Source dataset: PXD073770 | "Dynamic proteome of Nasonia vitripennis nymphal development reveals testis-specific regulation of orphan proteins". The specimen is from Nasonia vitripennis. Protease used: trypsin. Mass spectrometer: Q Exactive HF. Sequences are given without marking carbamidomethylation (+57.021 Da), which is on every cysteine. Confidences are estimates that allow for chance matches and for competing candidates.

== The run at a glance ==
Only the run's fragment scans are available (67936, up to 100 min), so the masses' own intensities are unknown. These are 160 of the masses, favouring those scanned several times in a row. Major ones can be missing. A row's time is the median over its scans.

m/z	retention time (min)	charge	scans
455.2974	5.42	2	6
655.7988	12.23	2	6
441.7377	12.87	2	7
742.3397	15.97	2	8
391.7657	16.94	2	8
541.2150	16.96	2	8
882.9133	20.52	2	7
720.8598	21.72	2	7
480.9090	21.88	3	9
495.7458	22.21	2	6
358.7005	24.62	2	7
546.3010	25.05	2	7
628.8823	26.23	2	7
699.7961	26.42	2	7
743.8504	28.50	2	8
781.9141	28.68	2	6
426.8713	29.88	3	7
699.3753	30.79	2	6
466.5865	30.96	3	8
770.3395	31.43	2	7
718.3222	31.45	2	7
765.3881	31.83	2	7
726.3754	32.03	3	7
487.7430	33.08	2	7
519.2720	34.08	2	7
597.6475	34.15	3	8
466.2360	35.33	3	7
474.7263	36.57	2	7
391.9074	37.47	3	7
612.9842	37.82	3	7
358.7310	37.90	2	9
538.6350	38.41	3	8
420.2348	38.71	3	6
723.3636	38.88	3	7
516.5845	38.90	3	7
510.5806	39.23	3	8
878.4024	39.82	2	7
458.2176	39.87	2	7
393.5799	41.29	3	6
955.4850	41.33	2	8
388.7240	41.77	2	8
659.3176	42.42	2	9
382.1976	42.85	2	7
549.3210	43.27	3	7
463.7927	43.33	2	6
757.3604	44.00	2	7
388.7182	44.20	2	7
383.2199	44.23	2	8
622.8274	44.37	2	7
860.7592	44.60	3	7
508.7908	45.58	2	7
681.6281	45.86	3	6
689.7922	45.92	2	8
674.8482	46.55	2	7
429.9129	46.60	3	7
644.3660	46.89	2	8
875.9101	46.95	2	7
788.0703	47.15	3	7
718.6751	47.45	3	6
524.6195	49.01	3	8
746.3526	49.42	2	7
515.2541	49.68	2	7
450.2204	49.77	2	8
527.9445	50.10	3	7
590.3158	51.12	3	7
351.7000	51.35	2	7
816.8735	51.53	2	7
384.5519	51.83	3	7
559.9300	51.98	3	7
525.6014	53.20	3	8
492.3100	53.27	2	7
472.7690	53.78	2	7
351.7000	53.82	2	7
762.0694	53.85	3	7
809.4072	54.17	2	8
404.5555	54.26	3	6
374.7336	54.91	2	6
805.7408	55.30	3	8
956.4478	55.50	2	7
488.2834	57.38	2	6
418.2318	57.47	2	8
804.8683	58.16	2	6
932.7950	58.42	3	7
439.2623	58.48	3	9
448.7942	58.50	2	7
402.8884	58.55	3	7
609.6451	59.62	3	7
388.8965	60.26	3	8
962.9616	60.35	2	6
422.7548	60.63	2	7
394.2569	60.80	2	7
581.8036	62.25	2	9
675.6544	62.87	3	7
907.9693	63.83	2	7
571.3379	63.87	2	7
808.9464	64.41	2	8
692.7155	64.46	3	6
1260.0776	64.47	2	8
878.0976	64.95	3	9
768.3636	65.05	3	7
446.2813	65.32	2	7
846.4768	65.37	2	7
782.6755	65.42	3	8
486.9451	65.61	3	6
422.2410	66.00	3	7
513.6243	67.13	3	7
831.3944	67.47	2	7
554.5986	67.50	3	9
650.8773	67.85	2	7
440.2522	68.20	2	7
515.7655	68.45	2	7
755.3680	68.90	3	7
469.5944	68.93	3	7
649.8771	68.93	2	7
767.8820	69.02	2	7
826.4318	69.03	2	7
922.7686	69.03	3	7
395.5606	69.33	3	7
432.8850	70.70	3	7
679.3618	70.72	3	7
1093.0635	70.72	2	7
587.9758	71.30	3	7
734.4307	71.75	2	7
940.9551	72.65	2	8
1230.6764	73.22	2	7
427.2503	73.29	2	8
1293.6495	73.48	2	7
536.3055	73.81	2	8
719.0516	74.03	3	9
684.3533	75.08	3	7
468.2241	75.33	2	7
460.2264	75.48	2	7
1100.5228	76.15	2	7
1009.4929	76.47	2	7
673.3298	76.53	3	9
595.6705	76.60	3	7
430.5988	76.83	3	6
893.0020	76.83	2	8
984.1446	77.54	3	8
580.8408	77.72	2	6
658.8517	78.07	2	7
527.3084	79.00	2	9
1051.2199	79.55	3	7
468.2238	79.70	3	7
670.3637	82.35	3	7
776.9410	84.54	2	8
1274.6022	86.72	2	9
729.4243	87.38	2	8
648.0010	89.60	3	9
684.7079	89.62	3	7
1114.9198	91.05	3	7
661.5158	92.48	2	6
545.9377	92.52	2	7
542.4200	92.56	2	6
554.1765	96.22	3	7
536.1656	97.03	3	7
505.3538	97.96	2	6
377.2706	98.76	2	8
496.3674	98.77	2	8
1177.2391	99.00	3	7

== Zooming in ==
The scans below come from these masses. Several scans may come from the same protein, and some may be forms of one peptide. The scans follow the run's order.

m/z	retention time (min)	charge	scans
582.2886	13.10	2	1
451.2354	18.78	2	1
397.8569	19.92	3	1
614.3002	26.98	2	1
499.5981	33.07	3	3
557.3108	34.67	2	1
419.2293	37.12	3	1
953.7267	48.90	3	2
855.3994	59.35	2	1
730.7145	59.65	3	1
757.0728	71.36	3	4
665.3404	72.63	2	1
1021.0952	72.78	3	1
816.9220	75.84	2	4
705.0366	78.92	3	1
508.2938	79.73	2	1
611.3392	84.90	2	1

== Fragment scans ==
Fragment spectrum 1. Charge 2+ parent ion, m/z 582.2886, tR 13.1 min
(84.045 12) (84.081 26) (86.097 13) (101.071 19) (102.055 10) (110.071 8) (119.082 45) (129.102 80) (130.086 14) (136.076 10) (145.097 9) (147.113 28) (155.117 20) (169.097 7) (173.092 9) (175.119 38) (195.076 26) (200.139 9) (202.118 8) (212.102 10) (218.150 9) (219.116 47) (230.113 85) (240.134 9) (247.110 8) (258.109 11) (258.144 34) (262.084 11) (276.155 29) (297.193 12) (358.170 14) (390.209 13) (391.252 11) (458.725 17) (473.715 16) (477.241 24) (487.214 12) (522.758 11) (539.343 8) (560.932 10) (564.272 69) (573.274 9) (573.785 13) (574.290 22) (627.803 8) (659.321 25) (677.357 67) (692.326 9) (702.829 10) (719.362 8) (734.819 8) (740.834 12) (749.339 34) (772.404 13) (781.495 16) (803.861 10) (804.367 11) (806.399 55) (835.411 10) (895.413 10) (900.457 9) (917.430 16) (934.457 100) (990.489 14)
Matched peaks: y1 +R = 175.12, y4 +GSA = 390.21, y5 +S = 477.24, y6 +S = 564.27, y7 +L = 677.36, y8 +E = 806.40, y9 +Q = 934.46, b2 +TQ = 230.11, b3 +Q = 358.17, b4 +E = 487.21, y9-NH3 = 917.43, y9-H2O++ = 458.73, y10-H2O++ = 522.76, b2-H2O = 212.10, a2 = 202.12, precursor-H2O++ = 573.27, int(QE) = 258.11, imm E-H2O = 84.05, imm L/I = 86.10, imm Q = 101.07, imm E = 102.06
Assignment: TQQELSSGSAR
Est. probability: 99%
From: Tumor susceptibility gene 101 protein (A0A7M7M2M7)

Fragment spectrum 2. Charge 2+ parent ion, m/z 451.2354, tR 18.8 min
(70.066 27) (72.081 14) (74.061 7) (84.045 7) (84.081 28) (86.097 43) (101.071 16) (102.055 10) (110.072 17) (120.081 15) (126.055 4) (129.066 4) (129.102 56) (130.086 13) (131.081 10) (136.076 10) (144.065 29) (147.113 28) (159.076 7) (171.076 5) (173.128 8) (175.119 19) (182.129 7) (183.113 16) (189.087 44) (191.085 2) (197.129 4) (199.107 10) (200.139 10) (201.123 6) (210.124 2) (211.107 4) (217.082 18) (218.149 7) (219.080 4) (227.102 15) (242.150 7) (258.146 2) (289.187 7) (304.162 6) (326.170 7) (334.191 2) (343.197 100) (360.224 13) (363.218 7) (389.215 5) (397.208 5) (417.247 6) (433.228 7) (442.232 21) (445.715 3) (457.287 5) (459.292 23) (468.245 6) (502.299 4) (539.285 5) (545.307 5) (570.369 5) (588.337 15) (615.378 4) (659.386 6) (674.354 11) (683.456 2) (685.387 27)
Matched peaks: y1 +K = 147.11, y2 +A = 218.15, y3 +A = 289.19, y4 +A = 360.22, y5 +V = 459.29, y6 +E = 588.34, y7 +P = 685.39, y7++ = 343.20, b2 +DT = 217.08, y1-H2O = 129.10, y1-NH3 = 130.09, y2-H2O = 200.14, y2-NH3 = 201.12, y7-H2O++ = 334.19, a2 = 189.09, precursor-H2O++ = 442.23, int(TP) = 199.11, int(PE) = 227.10, int(VAA) = 242.15, int(PEV) = 326.17, int(PEVA) = 397.21, int(PEVAA) = 468.25, int(PEVAAA) = 539.29, imm P = 70.07, imm V = 72.08, imm T = 74.06, imm E-H2O = 84.05, imm K-NH3 = 84.08, imm E = 102.06
Assignment: DTPEVAAAK
Est. probability: 99%
From: Uncharacterized protein (100119710, A0A7M7LIY6)

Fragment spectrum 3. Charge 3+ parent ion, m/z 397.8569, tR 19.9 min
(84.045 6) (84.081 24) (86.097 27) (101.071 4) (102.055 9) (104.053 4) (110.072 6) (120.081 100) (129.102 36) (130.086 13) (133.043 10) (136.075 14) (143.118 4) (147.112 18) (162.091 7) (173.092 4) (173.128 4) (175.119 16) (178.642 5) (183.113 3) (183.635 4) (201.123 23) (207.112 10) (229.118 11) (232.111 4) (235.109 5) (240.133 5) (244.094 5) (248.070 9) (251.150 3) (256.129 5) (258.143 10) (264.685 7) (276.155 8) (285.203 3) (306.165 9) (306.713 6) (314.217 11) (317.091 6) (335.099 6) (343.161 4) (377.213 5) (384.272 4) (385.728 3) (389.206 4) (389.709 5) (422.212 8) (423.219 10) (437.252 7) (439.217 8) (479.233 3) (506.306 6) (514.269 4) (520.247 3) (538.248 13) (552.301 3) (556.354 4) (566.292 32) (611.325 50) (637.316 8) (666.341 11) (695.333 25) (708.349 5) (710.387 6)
Matched peaks: y1 +R = 175.12, y3 +TT = 377.21, y4 +H = 514.27, y5 +P = 611.33, y5++ = 306.17, y6 +V = 710.39, y8++ +SC = 479.23, b2 +FS = 235.11, a2 = 207.11, int(SSC-H2O) = 317.09, int(SSC) = 335.10, imm H = 110.07, imm F = 120.08, imm C(cam) = 133.04
Assignment: FSSCVPHTTR
Est. probability: 99%
From: Uncharacterized protein (A0A7M7Q9M5)

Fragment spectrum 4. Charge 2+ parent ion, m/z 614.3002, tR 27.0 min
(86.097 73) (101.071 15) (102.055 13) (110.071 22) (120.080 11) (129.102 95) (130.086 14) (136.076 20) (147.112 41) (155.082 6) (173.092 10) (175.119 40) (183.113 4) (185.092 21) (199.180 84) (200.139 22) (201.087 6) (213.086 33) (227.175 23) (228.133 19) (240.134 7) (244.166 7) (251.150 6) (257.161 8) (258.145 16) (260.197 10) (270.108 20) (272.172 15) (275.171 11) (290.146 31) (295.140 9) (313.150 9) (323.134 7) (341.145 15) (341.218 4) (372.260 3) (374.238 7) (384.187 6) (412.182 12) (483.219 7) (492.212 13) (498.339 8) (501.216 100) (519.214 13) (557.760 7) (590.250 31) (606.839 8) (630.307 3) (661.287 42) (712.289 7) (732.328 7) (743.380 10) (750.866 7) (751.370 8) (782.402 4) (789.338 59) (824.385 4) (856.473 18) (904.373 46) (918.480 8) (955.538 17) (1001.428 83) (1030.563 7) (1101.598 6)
Matched peaks: y1 +R = 175.12, y2 +D = 290.15, y4 +ND = 519.21, y5 +A = 590.25, y6 +A = 661.29, y7 +A = 732.33, y8 +G = 789.34, y9 +D = 904.37, y10 +P = 1001.43, y10++ = 501.22, y11++ +I = 557.76, b2 +II = 227.18, y10-H2O++ = 492.21, a2 = 199.18, int(PD-CO) = 185.09, int(PD) = 213.09, int(PDG) = 270.11, int(PDGA) = 341.15, int(PDGAA) = 412.18, int(PDGAAA) = 483.22, imm L/I = 86.10
Assignment: IIPDGAAANDDR
Est. probability: 99%
From: Uncharacterized protein (A0A7M7Q9M5)

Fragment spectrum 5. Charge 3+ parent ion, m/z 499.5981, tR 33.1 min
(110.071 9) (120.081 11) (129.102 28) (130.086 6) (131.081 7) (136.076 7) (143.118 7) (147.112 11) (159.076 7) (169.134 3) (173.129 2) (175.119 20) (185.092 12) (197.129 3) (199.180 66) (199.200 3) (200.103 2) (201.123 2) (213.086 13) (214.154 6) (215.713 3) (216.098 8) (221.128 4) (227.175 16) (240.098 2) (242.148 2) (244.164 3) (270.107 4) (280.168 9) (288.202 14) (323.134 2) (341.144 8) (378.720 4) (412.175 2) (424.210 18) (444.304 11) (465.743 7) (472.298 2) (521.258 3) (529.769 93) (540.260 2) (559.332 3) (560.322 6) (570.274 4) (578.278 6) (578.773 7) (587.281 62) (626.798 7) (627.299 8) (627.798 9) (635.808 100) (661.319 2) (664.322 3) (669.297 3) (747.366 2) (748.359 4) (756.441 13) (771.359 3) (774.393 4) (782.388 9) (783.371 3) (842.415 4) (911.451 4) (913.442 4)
Against scan 4, the neutral mass is about 269.19 Da heavier. Recurring here: scan 4's b2 and y1. Moved by the same mass, divided by the ion's charge: scan 4's y2 to 559.33 (y4 here), y10++ to 635.81 (y12++ here).
Matched peaks: y1 +R = 175.12, y2 +L = 288.20, y3 +R = 444.30, y4 +D = 559.33, y4++ = 280.17, y8++ = 465.74, y10++ +GA = 529.77, y11++ +D = 587.28, y12++ +P = 635.81, y12+++ = 424.21, b2 +II = 227.18, y7-NH3 = 842.42, y8-NH3 = 913.44, y10-NH3++ = 521.26, y11-H2O++ = 578.28, y11-NH3++ = 578.77, y12-H2O++ = 626.80, y12-NH3++ = 627.30, a2 = 199.18, int(PD-CO) = 185.09, int(GAA) = 200.10, int(PD) = 213.09, int(PDG) = 270.11, int(PDGA) = 341.14, y12-NH3++ isotope = 627.80
Assignment: IIPDGAAANDDRLR
Est. probability: 99%
From: Uncharacterized protein (A0A7M7Q9M5)

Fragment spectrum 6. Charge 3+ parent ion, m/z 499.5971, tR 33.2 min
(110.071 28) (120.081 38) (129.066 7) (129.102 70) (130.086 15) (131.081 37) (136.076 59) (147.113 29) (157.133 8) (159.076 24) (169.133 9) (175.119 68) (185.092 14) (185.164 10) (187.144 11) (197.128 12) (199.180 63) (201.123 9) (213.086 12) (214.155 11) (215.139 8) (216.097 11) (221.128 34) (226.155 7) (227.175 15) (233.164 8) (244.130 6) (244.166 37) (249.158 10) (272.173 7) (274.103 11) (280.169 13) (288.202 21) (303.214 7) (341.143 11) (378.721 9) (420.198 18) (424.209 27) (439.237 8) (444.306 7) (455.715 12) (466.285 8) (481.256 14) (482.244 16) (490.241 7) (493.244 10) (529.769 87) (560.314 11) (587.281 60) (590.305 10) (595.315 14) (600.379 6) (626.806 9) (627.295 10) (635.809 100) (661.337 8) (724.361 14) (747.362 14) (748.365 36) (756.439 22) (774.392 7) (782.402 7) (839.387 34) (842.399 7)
The same precursor as scan 5 and at about the same time. Recurring here: scan 5's y1, y2, y3, y4++, y10++, y11++, y12++ and y12+++.
Matched peaks: y1 +R = 175.12, y2 +L = 288.20, y3 +R = 444.31, y4++ +D = 280.17, y10++ = 529.77, y11++ +D = 587.28, y12++ +P = 635.81, y12+++ = 424.21, b2 +II = 227.18, y12-H2O++ = 626.81, y12-NH3++ = 627.30, a2 = 199.18, int(PDGA) = 341.14
Assignment: IIPDGAAANDDRLR
Est. probability: 99%
From: Uncharacterized protein (A0A7M7Q9M5)

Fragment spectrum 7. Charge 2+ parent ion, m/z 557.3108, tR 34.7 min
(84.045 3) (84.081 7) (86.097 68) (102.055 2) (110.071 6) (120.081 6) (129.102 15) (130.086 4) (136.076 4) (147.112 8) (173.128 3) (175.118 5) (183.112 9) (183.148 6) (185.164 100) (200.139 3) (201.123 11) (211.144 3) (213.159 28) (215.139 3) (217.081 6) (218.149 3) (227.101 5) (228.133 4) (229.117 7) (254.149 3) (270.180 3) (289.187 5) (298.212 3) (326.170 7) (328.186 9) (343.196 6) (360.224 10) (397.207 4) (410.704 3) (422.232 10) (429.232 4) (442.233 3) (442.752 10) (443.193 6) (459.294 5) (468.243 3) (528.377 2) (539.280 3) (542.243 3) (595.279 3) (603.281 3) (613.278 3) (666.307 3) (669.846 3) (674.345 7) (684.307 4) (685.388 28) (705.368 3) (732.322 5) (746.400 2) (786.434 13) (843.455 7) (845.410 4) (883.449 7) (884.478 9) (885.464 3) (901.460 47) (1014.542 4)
Relative to scan 2, the neutral mass is about 212.15 Da heavier. The peaks in common include that scan's y1, y2, y3, y4, y5, y7 and y7++. Moved by the same mass: scan 2's b2 to 429.23 (b4 here).
Matched peaks: y1 +K = 147.11, y2 +A = 218.15, y3 +A = 289.19, y4 +A = 360.22, y5 +V = 459.29, y7 +PE = 685.39, y7++ = 343.20, y8 +T = 786.43, y9 +D = 901.46, y10 +I = 1014.54, b2 +VI = 213.16, b3 +D = 328.19, b4 +T = 429.23, y1-H2O = 129.10, y1-NH3 = 130.09, y2-H2O = 200.14, y2-NH3 = 201.12, y9-H2O = 883.45, y9-H2O++ = 442.23, a2 = 185.16, int(DT) = 217.08, int(PE) = 227.10, int(ID) = 229.12, int(PEV) = 326.17, int(PEVA) = 397.21, int(PEVAA) = 468.24, int(PEVAAA) = 539.28, imm E-H2O = 84.05, imm K-NH3 = 84.08, imm L/I = 86.10, imm E = 102.06
Assignment: VIDTPEVAAAK
Est. probability: 99%
From: Uncharacterized protein (100119710, A0A7M7LIY6)
Probably co-isolated: LGVIEDAQNR, charge 2, m/z 557.80; its peaks: y1 = 175.12, b3 = 270.18, y5 = 603.28, y6 = 732.32, y7 = 845.41

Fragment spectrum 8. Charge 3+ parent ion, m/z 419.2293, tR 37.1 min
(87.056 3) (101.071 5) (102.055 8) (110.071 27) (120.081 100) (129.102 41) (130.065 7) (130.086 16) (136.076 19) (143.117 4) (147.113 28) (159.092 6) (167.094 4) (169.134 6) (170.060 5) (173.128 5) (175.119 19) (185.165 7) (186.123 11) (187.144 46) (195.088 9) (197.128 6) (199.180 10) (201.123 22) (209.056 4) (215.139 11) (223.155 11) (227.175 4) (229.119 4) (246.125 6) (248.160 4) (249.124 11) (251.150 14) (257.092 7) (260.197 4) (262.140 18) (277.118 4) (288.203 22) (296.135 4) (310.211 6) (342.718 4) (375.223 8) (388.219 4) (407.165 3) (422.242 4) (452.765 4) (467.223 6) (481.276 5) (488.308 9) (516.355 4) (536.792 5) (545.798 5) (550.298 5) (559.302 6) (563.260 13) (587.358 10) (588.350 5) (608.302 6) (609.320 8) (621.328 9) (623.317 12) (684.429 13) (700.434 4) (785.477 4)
Matched peaks: y1 +K = 147.11, y2 +D = 262.14, y3 +I = 375.22, y4 +L = 488.31, y6 +PV = 684.43, y6++ = 342.72, y7 +T = 785.48, b2 +FE = 277.12, y1-H2O = 129.10, y1-NH3 = 130.09, y8-H2O++ = 452.77, y9-H2O++ = 481.28, y10-H2O++ = 545.80, a2 = 249.12, int(GHT) = 296.14, int(PVL) = 310.21, imm E = 102.06, imm H = 110.07, imm F = 120.08
Assignment: FEGHTPVLIDK
Est. probability: 99%
From: Uncharacterized protein (A0A7M7Q9M5)

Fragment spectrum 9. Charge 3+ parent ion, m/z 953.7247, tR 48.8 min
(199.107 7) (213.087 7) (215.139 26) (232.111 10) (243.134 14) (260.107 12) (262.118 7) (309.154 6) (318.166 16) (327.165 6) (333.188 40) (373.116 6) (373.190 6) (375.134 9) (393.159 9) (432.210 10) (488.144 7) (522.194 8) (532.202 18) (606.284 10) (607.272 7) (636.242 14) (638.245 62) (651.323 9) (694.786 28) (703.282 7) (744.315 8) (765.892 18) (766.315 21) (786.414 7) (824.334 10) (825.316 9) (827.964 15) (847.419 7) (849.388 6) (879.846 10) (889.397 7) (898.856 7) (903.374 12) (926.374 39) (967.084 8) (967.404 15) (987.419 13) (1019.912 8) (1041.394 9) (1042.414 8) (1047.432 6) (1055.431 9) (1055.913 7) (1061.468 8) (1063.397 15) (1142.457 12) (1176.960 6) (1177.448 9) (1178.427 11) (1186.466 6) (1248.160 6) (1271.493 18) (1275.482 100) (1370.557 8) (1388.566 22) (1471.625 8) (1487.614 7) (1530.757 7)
Matched peaks: -
Assignment: no reliable match

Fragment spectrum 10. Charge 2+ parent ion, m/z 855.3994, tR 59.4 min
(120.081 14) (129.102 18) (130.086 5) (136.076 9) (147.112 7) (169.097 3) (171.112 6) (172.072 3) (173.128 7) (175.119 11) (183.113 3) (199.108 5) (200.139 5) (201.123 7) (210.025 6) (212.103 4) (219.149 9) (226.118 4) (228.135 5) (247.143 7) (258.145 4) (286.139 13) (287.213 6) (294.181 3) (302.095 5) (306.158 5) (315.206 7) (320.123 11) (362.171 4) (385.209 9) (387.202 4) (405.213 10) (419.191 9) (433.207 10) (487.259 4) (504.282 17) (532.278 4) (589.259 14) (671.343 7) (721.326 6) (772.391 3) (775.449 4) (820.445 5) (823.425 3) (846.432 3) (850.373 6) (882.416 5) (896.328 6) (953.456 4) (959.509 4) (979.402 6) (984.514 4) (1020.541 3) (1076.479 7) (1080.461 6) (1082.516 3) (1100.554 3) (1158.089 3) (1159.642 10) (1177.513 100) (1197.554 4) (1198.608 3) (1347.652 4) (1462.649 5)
Matched peaks: y1 +R = 175.12, y2 +M = 306.16, y6 = 721.33, y7 +E = 850.37, y8 +E = 979.40, y9 +T = 1080.46, y10 +P = 1177.51, y10++ = 589.26, y13 +DGL = 1462.65, b2 +VF = 247.14, b3 +D = 362.17, b4 +G = 419.19, b5 +L = 532.28, a2 = 219.15, a5 = 504.28, int(GL) = 171.11, int(PT) = 199.11, int(DGL) = 286.14, int(FDG) = 320.12, int(FDGL) = 433.21, imm F = 120.08
Assignment: VFDGLPTEESAQEMR with an M+1 precursor
Est. probability: 99%
From: Phosphodiesterase (A0A7M7QCE5)

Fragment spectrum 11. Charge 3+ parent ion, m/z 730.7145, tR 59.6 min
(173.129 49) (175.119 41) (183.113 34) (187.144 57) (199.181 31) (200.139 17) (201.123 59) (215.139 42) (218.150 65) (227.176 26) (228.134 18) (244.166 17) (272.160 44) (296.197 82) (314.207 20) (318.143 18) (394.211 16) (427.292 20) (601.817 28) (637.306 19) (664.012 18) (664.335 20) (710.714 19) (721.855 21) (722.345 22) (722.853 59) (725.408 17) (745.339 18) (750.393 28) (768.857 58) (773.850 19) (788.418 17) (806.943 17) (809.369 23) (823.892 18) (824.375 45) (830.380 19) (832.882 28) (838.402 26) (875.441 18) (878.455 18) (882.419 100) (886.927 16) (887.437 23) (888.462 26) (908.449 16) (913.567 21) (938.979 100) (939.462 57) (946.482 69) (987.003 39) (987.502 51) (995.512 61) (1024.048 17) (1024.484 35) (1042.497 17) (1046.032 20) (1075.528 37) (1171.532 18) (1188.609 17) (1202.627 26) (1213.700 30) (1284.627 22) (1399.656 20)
Matched peaks: y2 +AK = 218.15, y6 = 750.39, y8 +EY = 1042.50, y9 +E = 1171.53, y10 +L = 1284.63, y11 +D = 1399.66, y12++ +H = 768.86, y13++ +Q = 832.88, y14++ +V = 882.42, y15++ +I = 938.98, y16++ +L = 995.51, y17++ +T = 1046.03, b2 +VT = 201.12, b3 +L = 314.21, b4 +I = 427.29, b16++ = 987.00, y2-H2O = 200.14, y8-H2O = 1024.48, y13-H2O++ = 823.89, y13-NH3++ = 824.38, b2-H2O = 183.11, b3-H2O = 296.20, a2 = 173.13, int(TL-CO) = 187.14, int(LI-CO) = 199.18, int(TL) = 215.14, int(LI) = 227.18, int(VQ) = 228.13, b16++ isotope = 987.50
Assignment: VTLIVQHDLEEYNRFDAK
Est. probability: 99%
From: Uncharacterized protein (A0A7M7Q9M5)

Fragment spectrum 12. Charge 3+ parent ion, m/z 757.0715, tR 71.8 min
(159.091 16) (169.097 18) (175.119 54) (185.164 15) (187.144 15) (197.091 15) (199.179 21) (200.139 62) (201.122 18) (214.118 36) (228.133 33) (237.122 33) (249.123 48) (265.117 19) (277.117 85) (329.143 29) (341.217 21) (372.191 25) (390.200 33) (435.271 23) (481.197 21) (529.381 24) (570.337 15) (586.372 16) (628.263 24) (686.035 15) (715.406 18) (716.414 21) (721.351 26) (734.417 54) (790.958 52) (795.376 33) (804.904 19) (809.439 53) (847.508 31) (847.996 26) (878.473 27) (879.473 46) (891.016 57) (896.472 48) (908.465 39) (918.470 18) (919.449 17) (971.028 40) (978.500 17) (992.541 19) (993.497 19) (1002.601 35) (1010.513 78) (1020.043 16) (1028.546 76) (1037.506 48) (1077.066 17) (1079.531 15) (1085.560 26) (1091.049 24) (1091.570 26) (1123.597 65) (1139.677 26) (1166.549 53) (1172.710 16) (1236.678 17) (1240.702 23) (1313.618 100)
Matched peaks: y1 +R = 175.12, y4 +ILK = 529.38, y9 = 1002.60, y10++ +H = 570.34, y11 +T = 1240.70, y13++ +NL = 734.42, y14++ +I = 790.96, y15++ +L = 847.51, y16++ +S = 891.02, y17++ +C = 971.03, y18++ +D = 1028.55, y18+++ = 686.04, y19++ +N = 1085.56, b2 +VN = 214.12, b3 +D = 329.14, y3-NH3++ = 200.14, y18-NH3++ = 1020.04, y19-NH3++ = 1077.07, b2-NH3 = 197.09, int(LIN) = 341.22
Assignment: VNDCSLINLTHSTAVDILKR
Est. probability: 99%
From: Uncharacterized protein (A0A7M7Q9M5)
Probably co-isolated: EFILNSPTLTSYK, charge 2, m/z 756.90; its peaks: b2 = 277.12, b3 = 390.20, y7 = 809.44, y8 = 896.47, y9 = 1010.51, y10 = 1123.60, y11 = 1236.68

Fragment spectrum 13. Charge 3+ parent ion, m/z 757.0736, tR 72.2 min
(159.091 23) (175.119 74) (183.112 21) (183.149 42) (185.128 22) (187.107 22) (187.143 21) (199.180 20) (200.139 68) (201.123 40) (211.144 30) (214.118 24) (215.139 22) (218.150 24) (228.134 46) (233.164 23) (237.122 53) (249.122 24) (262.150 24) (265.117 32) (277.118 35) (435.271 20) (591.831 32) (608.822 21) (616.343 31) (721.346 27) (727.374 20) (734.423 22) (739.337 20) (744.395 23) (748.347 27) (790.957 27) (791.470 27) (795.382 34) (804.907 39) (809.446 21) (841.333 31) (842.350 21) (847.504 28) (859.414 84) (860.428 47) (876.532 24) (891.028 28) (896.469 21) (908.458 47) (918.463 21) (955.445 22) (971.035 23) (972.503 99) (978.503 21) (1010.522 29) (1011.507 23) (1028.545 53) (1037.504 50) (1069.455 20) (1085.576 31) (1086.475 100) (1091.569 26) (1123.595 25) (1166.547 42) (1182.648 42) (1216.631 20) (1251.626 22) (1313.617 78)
Same precursor as scan 12 and at about the same time. Shared peaks include scan 12's y1, y13++, y14++, y15++, y16++, y17++, y18++ and y19++.
Matched peaks: y1 +R = 175.12, y13++ = 734.42, y14++ +I = 790.96, y15++ +L = 847.50, y16++ +S = 891.03, y17++ +C = 971.04, y18++ +D = 1028.55, y19++ +N = 1085.58, b2 +VN = 214.12, y3-NH3++ = 200.14, b9-H2O = 1011.51, b17-H2O++ = 918.46
Assignment: VNDCSLINLTHSTAVDILKR
Est. probability: 90%
From: Uncharacterized protein (A0A7M7Q9M5)
Probably co-isolated: EFILNSPTLTSYK, charge 2, m/z 756.90; its peaks: b2 = 277.12, y7 = 809.45, y8 = 896.47, y9 = 1010.52, y10 = 1123.60

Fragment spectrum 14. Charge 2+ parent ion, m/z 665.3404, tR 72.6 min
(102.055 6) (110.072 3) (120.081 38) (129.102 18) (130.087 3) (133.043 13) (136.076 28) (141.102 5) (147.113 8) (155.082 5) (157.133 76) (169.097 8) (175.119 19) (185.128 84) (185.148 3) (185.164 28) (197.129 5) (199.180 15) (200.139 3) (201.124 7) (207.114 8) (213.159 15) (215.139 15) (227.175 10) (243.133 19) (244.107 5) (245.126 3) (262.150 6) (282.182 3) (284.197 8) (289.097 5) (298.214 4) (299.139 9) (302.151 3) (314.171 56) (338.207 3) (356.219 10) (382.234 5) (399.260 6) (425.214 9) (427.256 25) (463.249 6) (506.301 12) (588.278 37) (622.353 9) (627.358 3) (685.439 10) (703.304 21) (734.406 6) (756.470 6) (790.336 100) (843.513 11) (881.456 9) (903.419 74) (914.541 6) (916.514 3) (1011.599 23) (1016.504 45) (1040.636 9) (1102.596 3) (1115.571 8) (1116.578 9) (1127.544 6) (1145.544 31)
Matched peaks: y1 +R = 175.12, y2 +S = 262.15, y3 +Y = 425.21, y4 +Y = 588.28, y5 +D = 703.30, y6 +S = 790.34, y7 +L = 903.42, y8 +L = 1016.50, y9 +E = 1145.54, b2 +AL = 185.13, b3 +E = 314.17, b4 +L = 427.26, y2-NH3 = 245.13, y9-H2O = 1127.54, a2 = 157.13, a4 = 399.26, int(LL-CO) = 199.18, int(LS) = 201.12, int(LE-CO) = 215.14, int(LL) = 227.18, int(LE) = 243.13, int(LEL-H2O) = 338.21, int(LEL) = 356.22, imm E = 102.06, imm Y = 136.08
Assignment: ALELLSDYYSR
Est. probability: 99%
From: Uncharacterized protein (A0A7M7Q9M5)

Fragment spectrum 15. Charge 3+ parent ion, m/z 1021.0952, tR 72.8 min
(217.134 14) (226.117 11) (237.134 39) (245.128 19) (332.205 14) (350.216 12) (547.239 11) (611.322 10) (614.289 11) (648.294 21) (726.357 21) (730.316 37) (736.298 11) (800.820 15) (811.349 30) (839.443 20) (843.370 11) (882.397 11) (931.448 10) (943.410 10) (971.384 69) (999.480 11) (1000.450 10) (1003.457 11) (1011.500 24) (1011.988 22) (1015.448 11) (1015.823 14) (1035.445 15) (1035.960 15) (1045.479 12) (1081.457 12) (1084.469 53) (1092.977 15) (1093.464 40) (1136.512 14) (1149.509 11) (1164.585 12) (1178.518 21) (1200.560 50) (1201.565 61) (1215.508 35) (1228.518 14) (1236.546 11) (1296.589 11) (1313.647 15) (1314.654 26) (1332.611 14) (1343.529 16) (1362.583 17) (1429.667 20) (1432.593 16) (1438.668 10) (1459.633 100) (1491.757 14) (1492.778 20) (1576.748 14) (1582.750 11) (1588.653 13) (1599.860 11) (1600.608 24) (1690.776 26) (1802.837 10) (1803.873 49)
Matched peaks: y4 = 547.24, y5 +T = 648.29, y6 +Y = 811.35, y7 +C = 971.38, y8 +L = 1084.47, y9 +M = 1215.51, y10 +F = 1362.58, y11 +P = 1459.63, y11++ = 730.32, y12 +E = 1588.65, b9 = 1081.46, b10 +F = 1228.52, b11 +D = 1343.53, b12++ +Q = 736.30, b13 +E = 1600.61, b13++ = 800.82, b2-NH3 = 226.12
Assignment: NKDDKSDDYFDQEPFMLCYTQEDR with an M+2 precursor
Est. probability: 99%
From: Uncharacterized protein (A0A7M7Q9M5)

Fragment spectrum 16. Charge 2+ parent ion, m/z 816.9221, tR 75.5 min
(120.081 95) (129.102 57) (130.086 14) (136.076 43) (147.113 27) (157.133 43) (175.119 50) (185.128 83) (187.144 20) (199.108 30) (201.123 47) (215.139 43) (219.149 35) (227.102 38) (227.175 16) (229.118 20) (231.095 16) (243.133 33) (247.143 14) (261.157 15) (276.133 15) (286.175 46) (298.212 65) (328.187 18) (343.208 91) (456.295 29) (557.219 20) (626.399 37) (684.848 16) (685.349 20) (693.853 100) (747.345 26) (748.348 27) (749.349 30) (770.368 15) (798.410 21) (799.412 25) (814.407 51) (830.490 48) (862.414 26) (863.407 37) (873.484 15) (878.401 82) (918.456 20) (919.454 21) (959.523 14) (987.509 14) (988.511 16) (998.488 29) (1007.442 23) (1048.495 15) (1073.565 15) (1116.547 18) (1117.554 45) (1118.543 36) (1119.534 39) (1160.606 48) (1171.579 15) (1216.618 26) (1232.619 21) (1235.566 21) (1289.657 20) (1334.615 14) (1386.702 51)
Matched peaks: y1 +R = 175.12, y3 +PA = 343.21, y4 +I = 456.30, y6 +GI = 626.40, y8 +GF = 830.49, y9 +E = 959.52, y10 +N = 1073.57, y11 +S = 1160.61, y12 +E = 1289.66, y13 +P = 1386.70, y13++ = 693.85, b2 +VF = 247.14, b9 = 1007.44, y13-H2O++ = 684.85, y13-NH3++ = 685.35, a2 = 219.15, int(PESNE) = 557.22, imm F = 120.08
Assignment: VFPESNEGFGIIPAR
Est. probability: 99%
From: Uncharacterized protein (A0A7M7Q9M5)

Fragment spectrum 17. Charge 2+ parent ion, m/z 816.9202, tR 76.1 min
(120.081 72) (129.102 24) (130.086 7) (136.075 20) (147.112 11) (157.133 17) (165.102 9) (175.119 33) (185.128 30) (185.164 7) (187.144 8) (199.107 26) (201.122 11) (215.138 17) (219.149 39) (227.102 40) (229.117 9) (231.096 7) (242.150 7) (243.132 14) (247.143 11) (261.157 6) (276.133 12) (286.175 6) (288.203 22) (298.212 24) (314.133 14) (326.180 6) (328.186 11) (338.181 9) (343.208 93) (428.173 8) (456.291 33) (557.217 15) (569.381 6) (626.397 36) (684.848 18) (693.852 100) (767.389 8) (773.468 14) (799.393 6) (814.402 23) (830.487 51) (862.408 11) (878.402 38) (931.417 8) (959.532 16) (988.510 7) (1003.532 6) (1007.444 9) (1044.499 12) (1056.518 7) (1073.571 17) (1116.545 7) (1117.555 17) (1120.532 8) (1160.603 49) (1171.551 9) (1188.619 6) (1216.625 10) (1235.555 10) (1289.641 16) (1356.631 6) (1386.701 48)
Same precursor as scan 16. Shared peaks include scan 16's y6, y8, y9, y10, y11, y12, y13 and y13++.
Matched peaks: y1 +R = 175.12, y3 +PA = 343.21, y4 +I = 456.29, y5 +I = 569.38, y6 +G = 626.40, y7 +F = 773.47, y8 +G = 830.49, y9 +E = 959.53, y10 +N = 1073.57, y11 +S = 1160.60, y12 +E = 1289.64, y13 +P = 1386.70, y13++ = 693.85, y14++ +F = 767.39, b2 +VF = 247.14, b9 = 1007.44, y13-H2O++ = 684.85, a2 = 219.15, int(PE-CO) = 199.11, int(PE) = 227.10, int(PES) = 314.13, int(PESNE) = 557.22, imm F = 120.08
Assignment: VFPESNEGFGIIPAR
Est. probability: 99%
From: Uncharacterized protein (A0A7M7Q9M5)

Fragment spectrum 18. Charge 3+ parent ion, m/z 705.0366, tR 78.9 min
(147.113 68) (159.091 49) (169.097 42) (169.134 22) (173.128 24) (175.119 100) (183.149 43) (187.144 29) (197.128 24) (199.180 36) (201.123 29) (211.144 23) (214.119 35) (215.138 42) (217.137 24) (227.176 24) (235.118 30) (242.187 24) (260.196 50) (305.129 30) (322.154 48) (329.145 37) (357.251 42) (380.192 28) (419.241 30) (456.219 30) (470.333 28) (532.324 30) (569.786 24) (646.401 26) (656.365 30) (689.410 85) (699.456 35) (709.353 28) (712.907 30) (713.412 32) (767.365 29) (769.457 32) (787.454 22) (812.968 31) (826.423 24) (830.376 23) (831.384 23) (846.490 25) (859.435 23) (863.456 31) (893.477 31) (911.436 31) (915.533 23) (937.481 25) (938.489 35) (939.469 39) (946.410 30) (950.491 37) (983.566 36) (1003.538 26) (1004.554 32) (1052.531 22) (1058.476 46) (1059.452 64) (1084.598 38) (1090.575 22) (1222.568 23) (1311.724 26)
Relative to scan 12, this peptide measures about 156.10 Da lighter. Recurring here: scan 12's b2 and b3. Shifted by that mass, divided by the ion's charge: scan 12's y9 to 846.49 (y8 here), y11 to 1084.60 (y10 here), y13++ to 656.37 (y12++ here), y14++ to 712.91 (y13++ here), y15++ to 769.46 (y14++ here).
Matched peaks: y1 +K = 147.11, y2 +L = 260.20, y3++ +I = 187.14, y8 = 846.49, y10 +TH = 1084.60, y12 +NL = 1311.72, y12++ = 656.37, y13++ +I = 712.91, y14++ +L = 769.46, y15++ +S = 812.97, y17++ +DC = 950.49, b2 +VN = 214.12, b3 +D = 329.15, y2-H2O = 242.19, y13++ isotope = 713.41
Assignment: VNDCSLINLTHSTAVDILK
Est. probability: 99%
From: Uncharacterized protein (A0A7M7Q9M5)

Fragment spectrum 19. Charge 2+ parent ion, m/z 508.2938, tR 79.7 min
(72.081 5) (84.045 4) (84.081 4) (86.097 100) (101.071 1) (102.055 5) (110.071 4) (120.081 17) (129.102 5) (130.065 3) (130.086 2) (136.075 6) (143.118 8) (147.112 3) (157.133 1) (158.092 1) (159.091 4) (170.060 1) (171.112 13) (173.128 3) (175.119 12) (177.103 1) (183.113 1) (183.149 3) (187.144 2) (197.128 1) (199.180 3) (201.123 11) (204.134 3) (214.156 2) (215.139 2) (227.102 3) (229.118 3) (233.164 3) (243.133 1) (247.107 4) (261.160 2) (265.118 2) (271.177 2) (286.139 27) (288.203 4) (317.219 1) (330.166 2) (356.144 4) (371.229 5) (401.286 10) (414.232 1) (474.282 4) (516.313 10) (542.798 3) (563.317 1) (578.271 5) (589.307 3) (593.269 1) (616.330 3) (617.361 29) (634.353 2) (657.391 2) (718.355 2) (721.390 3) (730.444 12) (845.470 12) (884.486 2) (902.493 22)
Matched peaks: y1 +R = 175.12, y2 +L = 288.20, y3 +L = 401.29, y4 +D = 516.31, y5 +T = 617.36, y6 +L = 730.44, y7 +D = 845.47, y8 +G = 902.49, b2 +LG = 171.11, b3 +D = 286.14, y1-NH3 = 158.09, y2-NH3 = 271.18, y7-H2O++ = 414.23, y8-H2O = 884.49, a2 = 143.12, int(LT-CO) = 187.14, int(LT-H2O) = 197.13, int(DL-CO) = 201.12, int(LT) = 215.14, int(DL) = 229.12, int(DLT) = 330.17, imm L/I = 86.10
Assignment: LGDLTDLLR
Est. probability: 99%
From: Phosphodiesterase (A0A7M7QCE5)

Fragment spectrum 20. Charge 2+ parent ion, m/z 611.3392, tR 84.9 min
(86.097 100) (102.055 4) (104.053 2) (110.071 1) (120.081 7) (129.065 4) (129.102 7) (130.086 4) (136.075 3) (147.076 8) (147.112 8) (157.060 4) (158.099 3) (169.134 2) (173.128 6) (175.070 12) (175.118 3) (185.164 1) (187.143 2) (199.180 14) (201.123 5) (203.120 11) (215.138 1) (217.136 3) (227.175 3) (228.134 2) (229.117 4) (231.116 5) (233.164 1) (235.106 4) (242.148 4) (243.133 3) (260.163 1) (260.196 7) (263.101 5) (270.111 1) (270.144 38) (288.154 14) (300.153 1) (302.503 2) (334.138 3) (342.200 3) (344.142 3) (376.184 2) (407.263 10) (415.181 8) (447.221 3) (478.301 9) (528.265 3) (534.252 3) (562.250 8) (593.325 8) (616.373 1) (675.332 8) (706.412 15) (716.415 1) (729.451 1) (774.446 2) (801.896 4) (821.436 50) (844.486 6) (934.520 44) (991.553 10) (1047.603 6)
Matched peaks: y1 +K = 147.11, y2 +L = 260.20, y3 +F = 407.26, y4 +A = 478.30, y5 +D = 593.33, y6 +L = 706.41, y7 +D = 821.44, y8 +I = 934.52, y9 +I = 1047.60, b2 +SS = 175.07, b3 +I = 288.15, y1-H2O = 129.10, y1-NH3 = 130.09, b2-H2O = 157.06, b3-H2O = 270.14, a2 = 147.08, a3 = 260.16, int(SI-CO) = 173.13, int(II-CO) = 199.18, int(SI) = 201.12, int(II) = 227.18, int(ID) = 229.12, int(LDA) = 300.15, int(DAF) = 334.14, int(IID) = 342.20, int(DLD) = 344.14, int(DLDA) = 415.18, int(LDAF) = 447.22, imm L/I = 86.10, imm F = 120.08
Assignment: SSIIDLDAFLK
Est. probability: 99%
From: Tumor susceptibility gene 101 protein (A0A7M7M2M7)

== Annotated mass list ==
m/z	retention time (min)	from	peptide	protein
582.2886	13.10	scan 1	TQQELSSGSAR	Tumor susceptibility gene 101 protein (A0A7M7M2M7)
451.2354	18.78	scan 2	DTPEVAAAK	Uncharacterized protein (A0A7M7LIY6)
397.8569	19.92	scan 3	FSSCVPHTTR	Uncharacterized protein (A0A7M7Q9M5)
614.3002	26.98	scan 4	IIPDGAAANDDR	Uncharacterized protein (A0A7M7Q9M5)
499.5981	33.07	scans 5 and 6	IIPDGAAANDDRLR	Uncharacterized protein (A0A7M7Q9M5)
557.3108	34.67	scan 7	VIDTPEVAAAK	Uncharacterized protein (A0A7M7LIY6)
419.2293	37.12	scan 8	FEGHTPVLIDK	Uncharacterized protein (A0A7M7Q9M5)
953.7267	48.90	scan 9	not assigned	-
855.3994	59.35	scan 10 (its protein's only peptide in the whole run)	VFDGLPTEESAQEMR with an M+1 precursor	Phosphodiesterase (A0A7M7QCE5) (rests on one peptide)
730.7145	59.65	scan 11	VTLIVQHDLEEYNRFDAK	Uncharacterized protein (A0A7M7Q9M5)
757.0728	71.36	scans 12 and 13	VNDCSLINLTHSTAVDILKR	Uncharacterized protein (A0A7M7Q9M5)
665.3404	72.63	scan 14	ALELLSDYYSR	Uncharacterized protein (A0A7M7Q9M5)
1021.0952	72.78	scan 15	NKDDKSDDYFDQEPFMLCYTQEDR with an M+2 precursor	Uncharacterized protein (A0A7M7Q9M5)
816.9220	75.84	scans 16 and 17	VFPESNEGFGIIPAR	Uncharacterized protein (A0A7M7Q9M5)
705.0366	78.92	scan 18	VNDCSLINLTHSTAVDILK	Uncharacterized protein (A0A7M7Q9M5)
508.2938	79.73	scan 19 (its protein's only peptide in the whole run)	LGDLTDLLR	Phosphodiesterase (A0A7M7QCE5) (rests on one peptide)
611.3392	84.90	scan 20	SSIIDLDAFLK	Tumor susceptibility gene 101 protein (A0A7M7M2M7)

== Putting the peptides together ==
- Scans 1 and 20: 2 peptides of Tumor susceptibility gene 101 protein (A0A7M7M2M7). These scans cover residues 282-292 and 373-383 of its 410 residues.
- Scans 2 and 7: 2 peptides of Uncharacterized protein (100119710, A0A7M7LIY6). These scans cover residues 25-33 and 84-94 of its 154 residues.
- Scans 3, 4, 5, 6, 8, 11, 12, 13, 14, 15, 16, 17 and 18: 10 peptides of Uncharacterized protein (A0A7M7Q9M5). These scans cover residues 18-28, 155-168, 176-195, 429-446, 518-532, 548-558, 580-603 and 687-696 of its 893 residues.
- Scans 10 and 19: 2 peptides of Phosphodiesterase (A0A7M7QCE5). These scans cover residues 202-210 and 241-255 of its 753 residues.